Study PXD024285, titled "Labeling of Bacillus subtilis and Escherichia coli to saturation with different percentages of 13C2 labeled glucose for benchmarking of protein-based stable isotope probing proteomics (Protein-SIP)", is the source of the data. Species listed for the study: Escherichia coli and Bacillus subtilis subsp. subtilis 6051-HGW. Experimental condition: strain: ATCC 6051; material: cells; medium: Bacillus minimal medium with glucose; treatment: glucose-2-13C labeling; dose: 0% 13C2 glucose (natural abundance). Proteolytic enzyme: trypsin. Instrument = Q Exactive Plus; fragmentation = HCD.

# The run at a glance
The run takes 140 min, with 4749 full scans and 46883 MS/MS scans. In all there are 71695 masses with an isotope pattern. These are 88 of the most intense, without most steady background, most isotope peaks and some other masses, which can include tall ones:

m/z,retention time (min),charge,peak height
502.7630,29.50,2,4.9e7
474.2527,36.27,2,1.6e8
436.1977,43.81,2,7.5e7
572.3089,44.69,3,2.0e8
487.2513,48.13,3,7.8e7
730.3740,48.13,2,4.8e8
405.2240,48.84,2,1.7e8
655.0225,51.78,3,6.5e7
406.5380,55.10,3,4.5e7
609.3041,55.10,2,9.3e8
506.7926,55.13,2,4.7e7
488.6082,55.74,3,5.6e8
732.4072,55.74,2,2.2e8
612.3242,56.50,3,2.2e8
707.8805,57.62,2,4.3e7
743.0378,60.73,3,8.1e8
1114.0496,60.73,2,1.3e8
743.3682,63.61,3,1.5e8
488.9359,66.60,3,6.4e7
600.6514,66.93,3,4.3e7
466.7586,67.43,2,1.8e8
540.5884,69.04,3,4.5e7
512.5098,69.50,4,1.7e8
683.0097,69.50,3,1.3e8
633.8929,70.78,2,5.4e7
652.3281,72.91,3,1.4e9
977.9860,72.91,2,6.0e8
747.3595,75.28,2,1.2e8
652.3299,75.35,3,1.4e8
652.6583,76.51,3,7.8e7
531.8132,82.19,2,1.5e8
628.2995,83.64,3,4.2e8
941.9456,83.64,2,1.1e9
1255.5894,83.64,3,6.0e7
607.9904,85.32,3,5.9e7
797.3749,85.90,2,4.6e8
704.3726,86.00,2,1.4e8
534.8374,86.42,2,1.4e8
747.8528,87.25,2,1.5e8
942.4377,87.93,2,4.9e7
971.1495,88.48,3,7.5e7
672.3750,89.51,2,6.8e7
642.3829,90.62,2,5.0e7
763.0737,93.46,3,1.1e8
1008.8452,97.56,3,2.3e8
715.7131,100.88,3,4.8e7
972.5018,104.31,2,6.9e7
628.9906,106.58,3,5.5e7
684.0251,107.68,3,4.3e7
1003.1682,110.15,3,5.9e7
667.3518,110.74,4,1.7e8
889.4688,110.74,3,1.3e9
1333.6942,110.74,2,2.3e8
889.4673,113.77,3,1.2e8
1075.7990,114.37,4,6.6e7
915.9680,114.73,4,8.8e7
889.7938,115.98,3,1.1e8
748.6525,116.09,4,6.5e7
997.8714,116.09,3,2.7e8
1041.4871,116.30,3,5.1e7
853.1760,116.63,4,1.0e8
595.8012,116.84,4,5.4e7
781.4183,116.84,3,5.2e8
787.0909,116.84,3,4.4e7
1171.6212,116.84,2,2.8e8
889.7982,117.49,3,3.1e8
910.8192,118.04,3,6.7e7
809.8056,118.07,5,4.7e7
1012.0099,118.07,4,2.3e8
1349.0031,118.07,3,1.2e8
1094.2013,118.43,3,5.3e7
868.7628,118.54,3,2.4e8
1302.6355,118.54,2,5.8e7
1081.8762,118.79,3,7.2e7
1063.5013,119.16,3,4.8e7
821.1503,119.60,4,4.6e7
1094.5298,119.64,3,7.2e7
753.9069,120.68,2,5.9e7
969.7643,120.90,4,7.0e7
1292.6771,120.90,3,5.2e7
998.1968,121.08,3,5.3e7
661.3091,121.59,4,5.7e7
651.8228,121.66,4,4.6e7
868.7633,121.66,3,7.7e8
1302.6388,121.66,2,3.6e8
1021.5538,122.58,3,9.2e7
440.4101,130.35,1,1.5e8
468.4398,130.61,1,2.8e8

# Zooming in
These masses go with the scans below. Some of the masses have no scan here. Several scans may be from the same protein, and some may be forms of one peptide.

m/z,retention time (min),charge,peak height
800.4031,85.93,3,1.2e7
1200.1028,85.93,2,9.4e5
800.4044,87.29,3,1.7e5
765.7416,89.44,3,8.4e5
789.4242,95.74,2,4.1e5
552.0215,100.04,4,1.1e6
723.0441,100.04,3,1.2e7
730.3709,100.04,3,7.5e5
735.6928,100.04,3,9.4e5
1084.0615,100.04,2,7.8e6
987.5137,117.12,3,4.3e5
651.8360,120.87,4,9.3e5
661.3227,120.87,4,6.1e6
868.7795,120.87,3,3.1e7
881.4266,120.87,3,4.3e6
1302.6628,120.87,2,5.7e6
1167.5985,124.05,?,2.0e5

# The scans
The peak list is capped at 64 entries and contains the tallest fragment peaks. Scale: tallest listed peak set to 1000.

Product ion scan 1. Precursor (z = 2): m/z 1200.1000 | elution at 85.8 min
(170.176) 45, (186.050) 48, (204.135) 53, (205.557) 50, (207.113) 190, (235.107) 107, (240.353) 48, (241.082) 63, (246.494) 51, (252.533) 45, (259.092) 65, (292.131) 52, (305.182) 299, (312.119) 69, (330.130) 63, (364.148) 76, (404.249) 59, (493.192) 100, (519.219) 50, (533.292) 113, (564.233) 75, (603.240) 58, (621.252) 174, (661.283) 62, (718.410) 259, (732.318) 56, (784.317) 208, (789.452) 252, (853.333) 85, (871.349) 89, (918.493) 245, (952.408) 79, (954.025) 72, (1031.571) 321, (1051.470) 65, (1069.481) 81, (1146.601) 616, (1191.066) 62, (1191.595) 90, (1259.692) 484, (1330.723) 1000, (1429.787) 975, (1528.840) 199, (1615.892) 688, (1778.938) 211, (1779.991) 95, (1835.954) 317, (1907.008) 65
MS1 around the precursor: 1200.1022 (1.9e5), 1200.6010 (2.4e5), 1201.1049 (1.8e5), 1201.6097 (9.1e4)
Peptide matches: {"AYEEAGYSVVAIDLEAGKEVTGK": 0.99}
Source protein: Putative cysteine protease YraA (yraA, O06006)
Peak identities: {"y2": 204.135, "y3": 305.182, "y4": 404.249, "y5": 533.292, "y7": 718.410, "y8": 789.452, "y9": 918.493, "y10": 1031.571, "y11": 1146.601, "y12": 1259.692, "y13": 1330.723, "y14": 1429.787, "y15": 1528.840, "y16": 1615.892, "y17": 1778.938, "y18": 1835.954, "y19": 1907.008, "y19++": 954.025, "b2": 235.107, "b3": 364.148, "b4": 493.192, "b5": 564.233, "b6": 621.252, "b7": 784.317, "b8": 871.349, "b10": 1069.481, "b6-H2O": 603.240, "b8-H2O": 853.333, "b9-H2O": 952.408, "b10-H2O": 1051.470, "a2": 207.113, "p-NH3++": 1191.595, "internal EE-H2O": 241.082, "internal EE": 259.092, "internal AGY": 292.131, "internal EEA-H2O": 312.119, "internal EEA": 330.130}

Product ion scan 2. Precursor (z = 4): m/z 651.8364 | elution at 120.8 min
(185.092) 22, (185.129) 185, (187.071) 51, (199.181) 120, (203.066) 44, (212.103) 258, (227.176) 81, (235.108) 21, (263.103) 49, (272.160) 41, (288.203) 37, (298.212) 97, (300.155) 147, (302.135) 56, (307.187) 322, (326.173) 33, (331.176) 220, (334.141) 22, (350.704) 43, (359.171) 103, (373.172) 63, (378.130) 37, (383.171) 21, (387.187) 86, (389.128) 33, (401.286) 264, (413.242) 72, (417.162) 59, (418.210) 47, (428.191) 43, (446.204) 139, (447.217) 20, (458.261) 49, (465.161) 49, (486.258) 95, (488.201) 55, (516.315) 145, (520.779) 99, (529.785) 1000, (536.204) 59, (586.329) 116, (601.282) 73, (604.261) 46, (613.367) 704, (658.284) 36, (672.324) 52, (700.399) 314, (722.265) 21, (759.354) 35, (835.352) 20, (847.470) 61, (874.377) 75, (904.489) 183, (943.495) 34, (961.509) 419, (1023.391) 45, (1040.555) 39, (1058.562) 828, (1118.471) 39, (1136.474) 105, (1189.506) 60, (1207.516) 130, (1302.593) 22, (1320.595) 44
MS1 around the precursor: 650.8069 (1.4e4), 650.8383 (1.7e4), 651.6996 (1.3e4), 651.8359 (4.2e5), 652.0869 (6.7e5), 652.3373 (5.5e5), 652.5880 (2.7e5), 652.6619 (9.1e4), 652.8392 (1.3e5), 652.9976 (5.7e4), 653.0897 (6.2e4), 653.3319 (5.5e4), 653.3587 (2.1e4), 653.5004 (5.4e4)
Peptide matches: {"AISDVDASDFDALLIPGGFSPDLLR": 0.99}
Source protein: Putative cysteine protease YraA (yraA, O06006)
Peak identities: {"y2": 288.203, "y3": 401.286, "y4": 516.315, "y5": 613.367, "y5++": 307.187, "y6": 700.399, "y6++": 350.704, "y7": 847.470, "y8": 904.489, "y9": 961.509, "y10": 1058.562, "y10++": 529.785, "y11++": 586.329, "b2": 185.129, "b3": 272.160, "b4": 387.187, "b5": 486.258, "b6": 601.282, "b7": 672.324, "b8": 759.354, "b9": 874.377, "b11": 1136.474, "b12": 1207.516, "b13": 1320.595, "y9-H2O": 943.495, "y10-H2O": 1040.555, "y10-H2O++": 520.779, "b11-H2O": 1118.471, "b12-H2O": 1189.506, "b13-H2O": 1302.593, "a5": 458.261, "internal SP": 185.092, "internal DA": 187.071, "internal LL-CO": 199.181, "internal SD": 203.066, "internal PGG": 212.103, "internal LL": 227.176, "internal FS": 235.108, "internal DF": 263.103, "internal ALL": 298.212, "internal DAL": 300.155, "internal SDV": 302.135, "internal PDL": 326.173, "internal FDA": 334.141, "internal PGGF": 359.171, "internal VDAS": 373.172, "internal DFD": 378.130, "internal DASD": 389.128, "internal DALL": 413.242, "internal SDVD": 417.162, "internal PGGFS": 446.204, "internal SDFD": 465.161}

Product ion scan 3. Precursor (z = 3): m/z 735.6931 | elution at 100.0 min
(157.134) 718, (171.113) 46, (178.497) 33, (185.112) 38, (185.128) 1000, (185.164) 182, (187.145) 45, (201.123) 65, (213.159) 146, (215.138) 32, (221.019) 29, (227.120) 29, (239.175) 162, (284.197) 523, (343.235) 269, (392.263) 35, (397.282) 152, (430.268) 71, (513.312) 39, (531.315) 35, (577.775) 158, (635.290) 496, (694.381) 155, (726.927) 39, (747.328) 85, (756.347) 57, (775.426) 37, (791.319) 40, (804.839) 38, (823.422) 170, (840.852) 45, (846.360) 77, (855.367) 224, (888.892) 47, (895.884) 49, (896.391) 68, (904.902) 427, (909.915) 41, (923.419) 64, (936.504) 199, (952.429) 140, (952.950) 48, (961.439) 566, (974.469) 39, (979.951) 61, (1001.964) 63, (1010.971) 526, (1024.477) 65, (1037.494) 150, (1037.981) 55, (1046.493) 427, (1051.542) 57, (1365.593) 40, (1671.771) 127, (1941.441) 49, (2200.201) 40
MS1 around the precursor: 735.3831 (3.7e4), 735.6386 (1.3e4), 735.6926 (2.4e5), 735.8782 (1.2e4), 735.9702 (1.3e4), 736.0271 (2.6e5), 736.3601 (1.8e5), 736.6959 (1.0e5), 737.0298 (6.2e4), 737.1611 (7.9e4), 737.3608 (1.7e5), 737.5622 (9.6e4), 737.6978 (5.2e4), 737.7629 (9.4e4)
Peptide matches: {"IAVLVTDQFEDIEYTSPVK and a calcium ion in place of two protons (+37.947 Da), position not fixed by the fragments": 0.90}
Source protein: Putative cysteine protease YraA (yraA, O06006)
Peak identities: {"y3": 343.235, "y4": 430.268, "y5": 531.315, "y6": 694.381, "y7": 823.422, "y8": 936.504, "y9": 1051.542, "y11": 1365.593, "y12++": 747.328, "y13++": 804.839, "y14++": 855.367, "y15++": 904.902, "y16++": 961.439, "y17++": 1010.971, "y18++": 1046.493, "b2": 185.128, "b3": 284.197, "b4": 397.282, "y14-H2O++": 846.360, "y15-NH3++": 896.391, "y16-H2O++": 952.429, "y17-H2O++": 1001.964, "y18-H2O++": 1037.494, "y18-NH3++": 1037.981, "a2": 157.134, "internal AV": 171.113, "internal VL-CO": 185.164, "internal VT": 201.123, "internal VL": 213.159}

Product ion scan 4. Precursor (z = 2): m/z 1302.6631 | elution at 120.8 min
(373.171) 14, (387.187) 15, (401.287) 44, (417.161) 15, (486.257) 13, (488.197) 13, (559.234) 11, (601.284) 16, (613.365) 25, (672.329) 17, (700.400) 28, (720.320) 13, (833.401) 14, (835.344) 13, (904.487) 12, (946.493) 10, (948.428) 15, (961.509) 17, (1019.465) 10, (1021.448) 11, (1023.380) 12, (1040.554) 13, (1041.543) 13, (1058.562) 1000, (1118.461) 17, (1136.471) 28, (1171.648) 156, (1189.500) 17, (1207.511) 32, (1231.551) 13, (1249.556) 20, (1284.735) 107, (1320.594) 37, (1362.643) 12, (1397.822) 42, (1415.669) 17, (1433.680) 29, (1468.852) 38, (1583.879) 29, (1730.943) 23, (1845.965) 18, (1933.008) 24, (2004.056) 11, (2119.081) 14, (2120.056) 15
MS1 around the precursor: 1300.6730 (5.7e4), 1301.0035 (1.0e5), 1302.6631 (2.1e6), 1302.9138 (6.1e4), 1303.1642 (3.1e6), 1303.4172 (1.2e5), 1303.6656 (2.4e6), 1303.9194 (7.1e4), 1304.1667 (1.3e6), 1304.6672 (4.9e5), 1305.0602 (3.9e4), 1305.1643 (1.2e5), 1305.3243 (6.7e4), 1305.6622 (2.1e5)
The same neutral mass as scan 2, at another charge and at about the same time. The peaks in common include scan 2's b12, b13, y3, y5, y6, y8, y9 and y10.
Peptide matches: {"AISDVDASDFDALLIPGGFSPDLLR": 0.99}
Source protein: Putative cysteine protease YraA (yraA, O06006)
Peak identities: {"y3": 401.287, "y5": 613.365, "y6": 700.400, "y8": 904.487, "y9": 961.509, "y10": 1058.562, "y11": 1171.648, "y12": 1284.735, "y13": 1397.822, "y14": 1468.852, "y15": 1583.879, "y16": 1730.943, "y17": 1845.965, "y18": 1933.008, "y19": 2004.056, "y20": 2119.081, "b4": 387.187, "b5": 486.257, "b6": 601.284, "b10": 1021.448, "b11": 1136.471, "b12": 1207.511, "b13": 1320.594, "b14": 1433.680, "y10-H2O": 1040.554, "y10-NH3": 1041.543, "b11-H2O": 1118.461, "b12-H2O": 1189.500, "b14-H2O": 1415.669, "internal VDAS": 373.171, "internal SDVD": 417.161}

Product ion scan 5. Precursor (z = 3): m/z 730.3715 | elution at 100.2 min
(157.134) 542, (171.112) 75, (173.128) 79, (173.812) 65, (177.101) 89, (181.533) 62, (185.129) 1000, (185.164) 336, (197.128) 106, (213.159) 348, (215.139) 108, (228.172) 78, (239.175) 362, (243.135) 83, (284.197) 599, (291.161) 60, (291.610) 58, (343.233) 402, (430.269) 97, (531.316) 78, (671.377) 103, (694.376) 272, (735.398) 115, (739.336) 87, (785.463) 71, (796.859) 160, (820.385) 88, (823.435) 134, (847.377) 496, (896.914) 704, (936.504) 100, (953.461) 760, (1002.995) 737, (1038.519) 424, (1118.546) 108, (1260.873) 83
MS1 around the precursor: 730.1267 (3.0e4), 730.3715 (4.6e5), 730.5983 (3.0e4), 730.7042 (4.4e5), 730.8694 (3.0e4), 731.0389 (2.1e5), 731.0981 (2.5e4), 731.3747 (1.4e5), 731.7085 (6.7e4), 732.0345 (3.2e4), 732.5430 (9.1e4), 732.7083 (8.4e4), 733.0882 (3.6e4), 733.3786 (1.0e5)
Compared with scan 3, the neutral mass is about 15.96 Da lighter. The peaks in common include scan 3's b2, b3, y3, y4, y5, y6, y7 and y8. Moved by the same mass, divided by the ion's charge: that scan's y12++ to 739.336, y13++ to 796.859, y14++ to 847.377, y15++ to 896.914, y16++ to 953.461.
Peptide matches: {"IAVLVTDQFEDIEYTSPVK, carrying a sodium ion in place of a proton (+21.982 Da) at an undetermined site": 0.90}
Source protein: Putative cysteine protease YraA (yraA, O06006)
Peak identities: {"y3": 343.233, "y4": 430.269, "y5": 531.316, "y6": 694.376, "y7": 823.435, "y8": 936.504, "y12++": 739.336, "y13++": 796.859, "y14++": 847.377, "y15++": 896.914, "y16++": 953.461, "y17++": 1002.995, "y18++": 1038.519, "b2": 185.129, "b3": 284.197, "y2-H2O": 228.172, "a2": 157.134, "internal AV": 171.112, "internal VL-CO": 185.164, "internal PV": 197.128, "internal VL": 213.159, "internal IE-CO": 215.139, "internal IE": 243.135}

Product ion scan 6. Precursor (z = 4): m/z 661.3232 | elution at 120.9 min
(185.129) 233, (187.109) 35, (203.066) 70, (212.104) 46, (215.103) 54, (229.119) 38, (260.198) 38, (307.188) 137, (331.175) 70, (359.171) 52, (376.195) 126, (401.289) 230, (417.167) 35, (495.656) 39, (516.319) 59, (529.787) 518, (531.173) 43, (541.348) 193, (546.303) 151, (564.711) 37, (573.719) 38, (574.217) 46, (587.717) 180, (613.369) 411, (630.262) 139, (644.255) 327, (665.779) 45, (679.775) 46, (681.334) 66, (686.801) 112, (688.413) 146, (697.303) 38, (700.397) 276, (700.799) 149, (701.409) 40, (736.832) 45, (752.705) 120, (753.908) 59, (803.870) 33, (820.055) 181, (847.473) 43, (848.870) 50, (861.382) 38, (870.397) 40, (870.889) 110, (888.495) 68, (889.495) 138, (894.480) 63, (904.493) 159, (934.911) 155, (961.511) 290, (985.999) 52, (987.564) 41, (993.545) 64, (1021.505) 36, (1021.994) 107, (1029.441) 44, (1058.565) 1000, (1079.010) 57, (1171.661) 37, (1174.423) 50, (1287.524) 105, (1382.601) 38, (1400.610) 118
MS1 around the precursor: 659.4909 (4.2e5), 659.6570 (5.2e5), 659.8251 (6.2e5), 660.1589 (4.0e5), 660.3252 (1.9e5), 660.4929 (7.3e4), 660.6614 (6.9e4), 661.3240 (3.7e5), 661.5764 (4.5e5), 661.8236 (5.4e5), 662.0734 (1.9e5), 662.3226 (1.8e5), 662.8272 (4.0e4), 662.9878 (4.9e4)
Against scan 2, this peptide measures about 37.95 Da heavier. The peaks in common include scan 2's y5, y5++, y6, y7, y8, y9, y10 and y10++. Moved by the same mass: scan 2's b11 to 1174.423.
Peptide matches: {"AISDVDASDFDALLIPGGFSPDLLR, carrying a potassium ion in place of a proton (+37.956 Da) at an undetermined site": 0.90}
Source protein: Putative cysteine protease YraA (yraA, O06006)
Peak identities: {"y3": 401.289, "y4": 516.319, "y5": 613.369, "y5++": 307.188, "y6": 700.397, "y7": 847.473, "y8": 904.493, "y9": 961.511, "y10": 1058.565, "y10++": 529.787, "y11": 1171.661, "y18++": 985.999, "y19++": 1021.505, "y20++": 1079.010, "b2": 185.129, "b11": 1174.423, "internal DV-CO": 187.109, "internal SD": 203.066, "internal PGG": 212.104, "internal DV": 215.103, "internal DL": 229.119, "internal PGGF": 359.171}

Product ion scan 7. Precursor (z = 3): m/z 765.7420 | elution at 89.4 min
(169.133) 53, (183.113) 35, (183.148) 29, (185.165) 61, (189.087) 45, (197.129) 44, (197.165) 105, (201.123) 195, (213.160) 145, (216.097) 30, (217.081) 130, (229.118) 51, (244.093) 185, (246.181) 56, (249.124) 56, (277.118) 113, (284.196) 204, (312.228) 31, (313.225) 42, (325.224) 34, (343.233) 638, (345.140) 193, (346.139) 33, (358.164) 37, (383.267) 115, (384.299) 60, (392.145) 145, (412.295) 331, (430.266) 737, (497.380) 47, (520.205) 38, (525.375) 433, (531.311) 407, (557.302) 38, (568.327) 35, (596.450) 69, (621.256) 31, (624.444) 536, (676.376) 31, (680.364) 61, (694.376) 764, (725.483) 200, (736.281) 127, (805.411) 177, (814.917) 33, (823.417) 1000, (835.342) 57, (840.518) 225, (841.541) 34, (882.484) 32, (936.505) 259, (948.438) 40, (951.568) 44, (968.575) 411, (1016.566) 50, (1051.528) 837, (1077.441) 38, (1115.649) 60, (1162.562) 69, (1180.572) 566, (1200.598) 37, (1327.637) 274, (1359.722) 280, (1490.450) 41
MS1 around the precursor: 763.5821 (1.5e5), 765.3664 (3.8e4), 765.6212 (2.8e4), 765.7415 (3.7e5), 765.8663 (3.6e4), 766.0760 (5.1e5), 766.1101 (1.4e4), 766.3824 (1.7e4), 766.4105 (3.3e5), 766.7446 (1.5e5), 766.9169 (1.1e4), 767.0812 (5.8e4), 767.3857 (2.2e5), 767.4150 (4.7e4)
Compared with scan 3, this peptide measures about 90.15 Da heavier. Shared peaks include scan 3's y3, y4, y5, y6, y7, y8 and y9.
Peptide matches: {"KIAVLVTDQFEDIEYTSPVK": 0.99}
Source protein: Putative cysteine protease YraA (yraA, O06006)
Peak identities: {"y2": 246.181, "y3": 343.233, "y4": 430.266, "y5": 531.311, "y6": 694.376, "y7": 823.417, "y8": 936.505, "y9": 1051.528, "y10": 1180.572, "y11": 1327.637, "b3": 313.225, "b4": 412.295, "b5": 525.375, "b6": 624.444, "b7": 725.483, "b8": 840.518, "b9": 968.575, "b10": 1115.649, "b12": 1359.722, "b12++": 680.364, "y3-H2O": 325.224, "y7-H2O": 805.411, "y10-H2O": 1162.562, "a4": 384.299, "a5": 497.380, "a6": 596.450, "internal PV-CO": 169.133, "internal VT-H2O": 183.113, "internal VL-CO": 185.165, "internal TS": 189.087, "internal PV": 197.129, "internal VT": 201.123, "internal VL": 213.160, "internal DQ-CO": 216.097, "internal TD": 217.081, "internal DI": 229.118, "internal DQ": 244.093, "internal FE-CO": 249.124, "internal FE": 277.118, "internal IAV": 284.196, "internal VLV": 312.228, "internal TDQ": 345.140, "internal EDI": 358.164, "internal AVLV": 383.267, "internal FED": 392.145, "internal DQFE": 520.205}

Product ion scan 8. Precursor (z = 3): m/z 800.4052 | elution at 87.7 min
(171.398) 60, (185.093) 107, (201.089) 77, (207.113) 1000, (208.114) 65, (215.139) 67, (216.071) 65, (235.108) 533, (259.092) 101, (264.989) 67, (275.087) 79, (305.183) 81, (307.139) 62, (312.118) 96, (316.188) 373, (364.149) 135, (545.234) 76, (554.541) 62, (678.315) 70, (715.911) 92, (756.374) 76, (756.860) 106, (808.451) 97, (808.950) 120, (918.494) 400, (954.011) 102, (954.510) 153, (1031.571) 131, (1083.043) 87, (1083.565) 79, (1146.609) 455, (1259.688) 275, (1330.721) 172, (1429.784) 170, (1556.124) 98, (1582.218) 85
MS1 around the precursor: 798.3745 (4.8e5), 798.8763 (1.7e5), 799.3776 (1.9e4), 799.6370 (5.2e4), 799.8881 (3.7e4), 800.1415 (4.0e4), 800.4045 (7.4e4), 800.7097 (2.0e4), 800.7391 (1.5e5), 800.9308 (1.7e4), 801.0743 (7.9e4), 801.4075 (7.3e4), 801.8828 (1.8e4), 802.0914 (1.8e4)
The same neutral mass as scan 1, in a different charge state, but 2 min later. Recurring here: that scan's y3, y9, y10, y11, y12, y13, y14 and y19++.
Peptide matches: {"AYEEAGYSVVAIDLEAGKEVTGK": 0.99}
Source protein: Putative cysteine protease YraA (yraA, O06006)
Peak identities: {"y3": 305.183, "y9": 918.494, "y10": 1031.571, "y11": 1146.609, "y12": 1259.688, "y13": 1330.721, "y14": 1429.784, "y16++": 808.451, "y19++": 954.011, "y21++": 1083.043, "b2": 235.108, "b3": 364.149, "a2": 207.113, "internal EA": 201.089, "internal EE": 259.092, "a2 13C": 208.114, "y16++ 13C": 808.950, "y19++ 13C": 954.510}

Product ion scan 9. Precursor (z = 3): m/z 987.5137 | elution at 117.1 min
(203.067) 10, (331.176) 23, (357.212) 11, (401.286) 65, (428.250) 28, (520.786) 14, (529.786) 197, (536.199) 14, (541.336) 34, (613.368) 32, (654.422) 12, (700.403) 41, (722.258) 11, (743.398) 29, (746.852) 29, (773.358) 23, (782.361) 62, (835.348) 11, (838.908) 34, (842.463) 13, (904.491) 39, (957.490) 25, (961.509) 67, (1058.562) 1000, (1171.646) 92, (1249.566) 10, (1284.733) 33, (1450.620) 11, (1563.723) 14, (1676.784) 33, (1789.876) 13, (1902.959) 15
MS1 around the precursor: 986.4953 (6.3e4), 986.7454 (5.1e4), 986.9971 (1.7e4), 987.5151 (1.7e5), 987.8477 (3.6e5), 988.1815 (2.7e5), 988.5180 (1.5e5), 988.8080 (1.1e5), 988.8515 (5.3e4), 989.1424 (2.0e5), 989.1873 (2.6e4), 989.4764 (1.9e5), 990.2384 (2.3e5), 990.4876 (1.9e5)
Relative to scan 2, the neutral mass is about 356.20 Da heavier. The peaks in common include that scan's y3, y5, y6, y8, y9, y10 and y10++. Shifted by that mass: that scan's b2 to 541.336 (b5 here), b4 to 743.398 (b7 here), b5 to 842.463 (b8 here), b6 to 957.490 (b9 here), b12 to 1563.723 (b15 here).
Peptide matches: {"IDKAISDVDASDFDALLIPGGFSPDLLR": 0.99}
Source protein: Putative cysteine protease YraA (yraA, O06006)
Peak identities: {"y3": 401.286, "y5": 613.368, "y6": 700.403, "y8": 904.491, "y9": 961.509, "y10": 1058.562, "y10++": 529.786, "y11": 1171.646, "y12": 1284.733, "b3": 357.212, "b4": 428.250, "b5": 541.336, "b7": 743.398, "b8": 842.463, "b9": 957.490, "b14++": 746.852, "b15": 1563.723, "b15++": 782.361, "b16": 1676.784, "b16++": 838.908, "b17": 1789.876, "b18": 1902.959, "y10-H2O++": 520.786, "b15-H2O++": 773.358, "internal SD": 203.067}

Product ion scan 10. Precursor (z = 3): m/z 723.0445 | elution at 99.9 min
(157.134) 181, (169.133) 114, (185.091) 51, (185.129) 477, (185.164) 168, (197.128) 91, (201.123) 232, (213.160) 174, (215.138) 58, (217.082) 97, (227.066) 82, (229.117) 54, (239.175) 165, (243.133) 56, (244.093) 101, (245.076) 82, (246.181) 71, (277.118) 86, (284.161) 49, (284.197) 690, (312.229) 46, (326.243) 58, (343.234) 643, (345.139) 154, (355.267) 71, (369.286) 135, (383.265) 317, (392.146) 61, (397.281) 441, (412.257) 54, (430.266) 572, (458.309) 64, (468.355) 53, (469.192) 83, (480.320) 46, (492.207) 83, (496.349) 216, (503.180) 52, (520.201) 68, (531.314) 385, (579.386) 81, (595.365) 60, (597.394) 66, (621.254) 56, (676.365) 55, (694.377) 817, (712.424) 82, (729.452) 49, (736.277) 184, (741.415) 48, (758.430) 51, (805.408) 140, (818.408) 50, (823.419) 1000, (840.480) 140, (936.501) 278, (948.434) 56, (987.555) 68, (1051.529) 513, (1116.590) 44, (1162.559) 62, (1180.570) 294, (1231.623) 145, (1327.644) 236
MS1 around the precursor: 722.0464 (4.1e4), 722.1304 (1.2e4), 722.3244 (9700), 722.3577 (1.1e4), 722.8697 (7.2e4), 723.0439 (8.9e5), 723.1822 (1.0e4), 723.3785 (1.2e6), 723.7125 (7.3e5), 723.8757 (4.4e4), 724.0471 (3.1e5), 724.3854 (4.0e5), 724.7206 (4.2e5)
Relative to scan 5, this peptide measures about 21.98 Da lighter. Shared peaks include scan 5's b2, b3, y3, y4, y5, y6, y7 and y8.
Peptide matches: {"IAVLVTDQFEDIEYTSPVK": 0.99}
Source protein: Putative cysteine protease YraA (yraA, O06006)
Peak identities: {"y2": 246.181, "y3": 343.234, "y4": 430.266, "y5": 531.314, "y6": 694.377, "y7": 823.419, "y8": 936.501, "y9": 1051.529, "y10": 1180.570, "y11": 1327.644, "b2": 185.129, "b3": 284.197, "b4": 397.281, "b5": 496.349, "b6": 597.394, "b7": 712.424, "b8": 840.480, "b9": 987.555, "b10": 1116.590, "b11": 1231.623, "y4-H2O": 412.257, "y6-H2O": 676.365, "y7-H2O": 805.408, "y10-H2O": 1162.559, "b6-H2O": 579.386, "a2": 157.134, "a4": 369.286, "a5": 468.355, "internal PV-CO": 169.133, "internal SP": 185.091, "internal VL-CO": 185.164, "internal PV": 197.128, "internal VT": 201.123, "internal VL": 213.160, "internal IE-CO": 215.138, "internal TD": 217.082, "internal ED-H2O": 227.066, "internal DI": 229.117, "internal IE": 243.133, "internal DQ": 244.093, "internal ED": 245.076, "internal FE": 277.118, "internal SPV": 284.161, "internal VLV": 312.229, "internal TDQ": 345.139, "internal AVLV": 383.265, "internal FED": 392.146, "internal TDQF": 492.207, "internal DQFE": 520.201}

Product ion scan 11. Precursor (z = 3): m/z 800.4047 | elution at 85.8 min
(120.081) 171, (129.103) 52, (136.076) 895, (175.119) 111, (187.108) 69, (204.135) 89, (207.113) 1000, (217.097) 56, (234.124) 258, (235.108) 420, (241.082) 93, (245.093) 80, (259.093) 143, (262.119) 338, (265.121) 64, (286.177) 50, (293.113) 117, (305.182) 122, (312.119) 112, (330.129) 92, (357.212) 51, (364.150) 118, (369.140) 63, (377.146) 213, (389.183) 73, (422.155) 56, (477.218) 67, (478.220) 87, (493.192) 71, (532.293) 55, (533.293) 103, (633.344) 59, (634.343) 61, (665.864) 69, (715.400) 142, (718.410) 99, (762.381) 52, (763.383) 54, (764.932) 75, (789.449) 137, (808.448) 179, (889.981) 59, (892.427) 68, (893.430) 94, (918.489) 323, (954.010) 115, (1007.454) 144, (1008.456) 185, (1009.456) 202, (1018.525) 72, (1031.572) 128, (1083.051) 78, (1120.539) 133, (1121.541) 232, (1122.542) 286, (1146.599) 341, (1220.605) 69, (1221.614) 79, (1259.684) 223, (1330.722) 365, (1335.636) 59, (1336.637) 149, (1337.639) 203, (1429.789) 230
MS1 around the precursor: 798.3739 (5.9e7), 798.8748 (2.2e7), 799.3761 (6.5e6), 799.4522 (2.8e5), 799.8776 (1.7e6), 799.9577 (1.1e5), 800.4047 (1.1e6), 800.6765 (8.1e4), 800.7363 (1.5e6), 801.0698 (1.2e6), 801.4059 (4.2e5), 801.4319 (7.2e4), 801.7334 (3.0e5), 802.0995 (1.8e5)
The same precursor as scan 8, but 2 min earlier. The peaks in common include that scan's y10, y11, y12, y13, y14, y16++, y19++ and y21++.
Peptide matches: {"AYEEAGYSVVAIDLEAGKEVTGK": 0.99}
Source protein: Putative cysteine protease YraA (yraA, O06006)
Peak identities: {"y2": 204.135, "y3": 305.182, "y5": 533.293, "y7": 718.410, "y8": 789.449, "y9": 918.489, "y10": 1031.572, "y11": 1146.599, "y12": 1259.684, "y13": 1330.722, "y13++": 665.864, "y14": 1429.789, "y14++": 715.400, "y15++": 764.932, "y16++": 808.448, "y17++": 889.981, "y19++": 954.010, "y20++": 1018.525, "y21++": 1083.051, "b2": 235.108, "b3": 364.150, "b4": 493.192, "y1-H2O": 129.103, "y2-NH3": 187.108, "b2-H2O": 217.097, "a2": 207.113, "internal EE-H2O": 241.082, "internal EE": 259.093, "internal SVV": 286.177, "internal YE": 293.113, "internal EEA-H2O": 312.119, "internal EEA": 330.129, "internal KEV": 357.212, "internal YEE": 422.155, "imm(Y)": 136.076}

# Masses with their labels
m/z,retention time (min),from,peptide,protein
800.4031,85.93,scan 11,AYEEAGYSVVAIDLEAGKEVTGK,yraA
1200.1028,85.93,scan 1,AYEEAGYSVVAIDLEAGKEVTGK,yraA
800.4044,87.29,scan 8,AYEEAGYSVVAIDLEAGKEVTGK,yraA
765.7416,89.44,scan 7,KIAVLVTDQFEDIEYTSPVK,yraA
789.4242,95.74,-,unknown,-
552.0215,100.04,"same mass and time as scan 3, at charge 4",IAVLVTDQFEDIEYTSPVK with a calcium ion in place of two protons (+37.947 Da); the site is not settled,yraA
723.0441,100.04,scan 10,IAVLVTDQFEDIEYTSPVK,yraA
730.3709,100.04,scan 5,"IAVLVTDQFEDIEYTSPVK plus a sodium ion in place of a proton (+21.982 Da), site not determined",yraA
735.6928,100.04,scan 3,"IAVLVTDQFEDIEYTSPVK, carrying a calcium ion in place of two protons (+37.947 Da) at an undetermined site",yraA
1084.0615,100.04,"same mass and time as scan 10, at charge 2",IAVLVTDQFEDIEYTSPVK,yraA
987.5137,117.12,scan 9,IDKAISDVDASDFDALLIPGGFSPDLLR,yraA
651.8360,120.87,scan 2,AISDVDASDFDALLIPGGFSPDLLR,yraA
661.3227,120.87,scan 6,AISDVDASDFDALLIPGGFSPDLLR with a potassium ion in place of a proton (+37.956 Da); the site is not settled,yraA
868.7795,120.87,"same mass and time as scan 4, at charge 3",AISDVDASDFDALLIPGGFSPDLLR,yraA
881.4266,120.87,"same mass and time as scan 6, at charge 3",AISDVDASDFDALLIPGGFSPDLLR with a potassium ion in place of a proton (+37.956 Da); the site is not settled,yraA
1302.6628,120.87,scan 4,AISDVDASDFDALLIPGGFSPDLLR,yraA
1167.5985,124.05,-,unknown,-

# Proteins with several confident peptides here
- Scans 1, 2, 3, 4, 5, 6, 7, 8, 9, 10 and 11: 5 peptides of Putative cysteine protease YraA (yraA, O06006). These scans cover residues 4-46 and 53-80 of its 169 residues.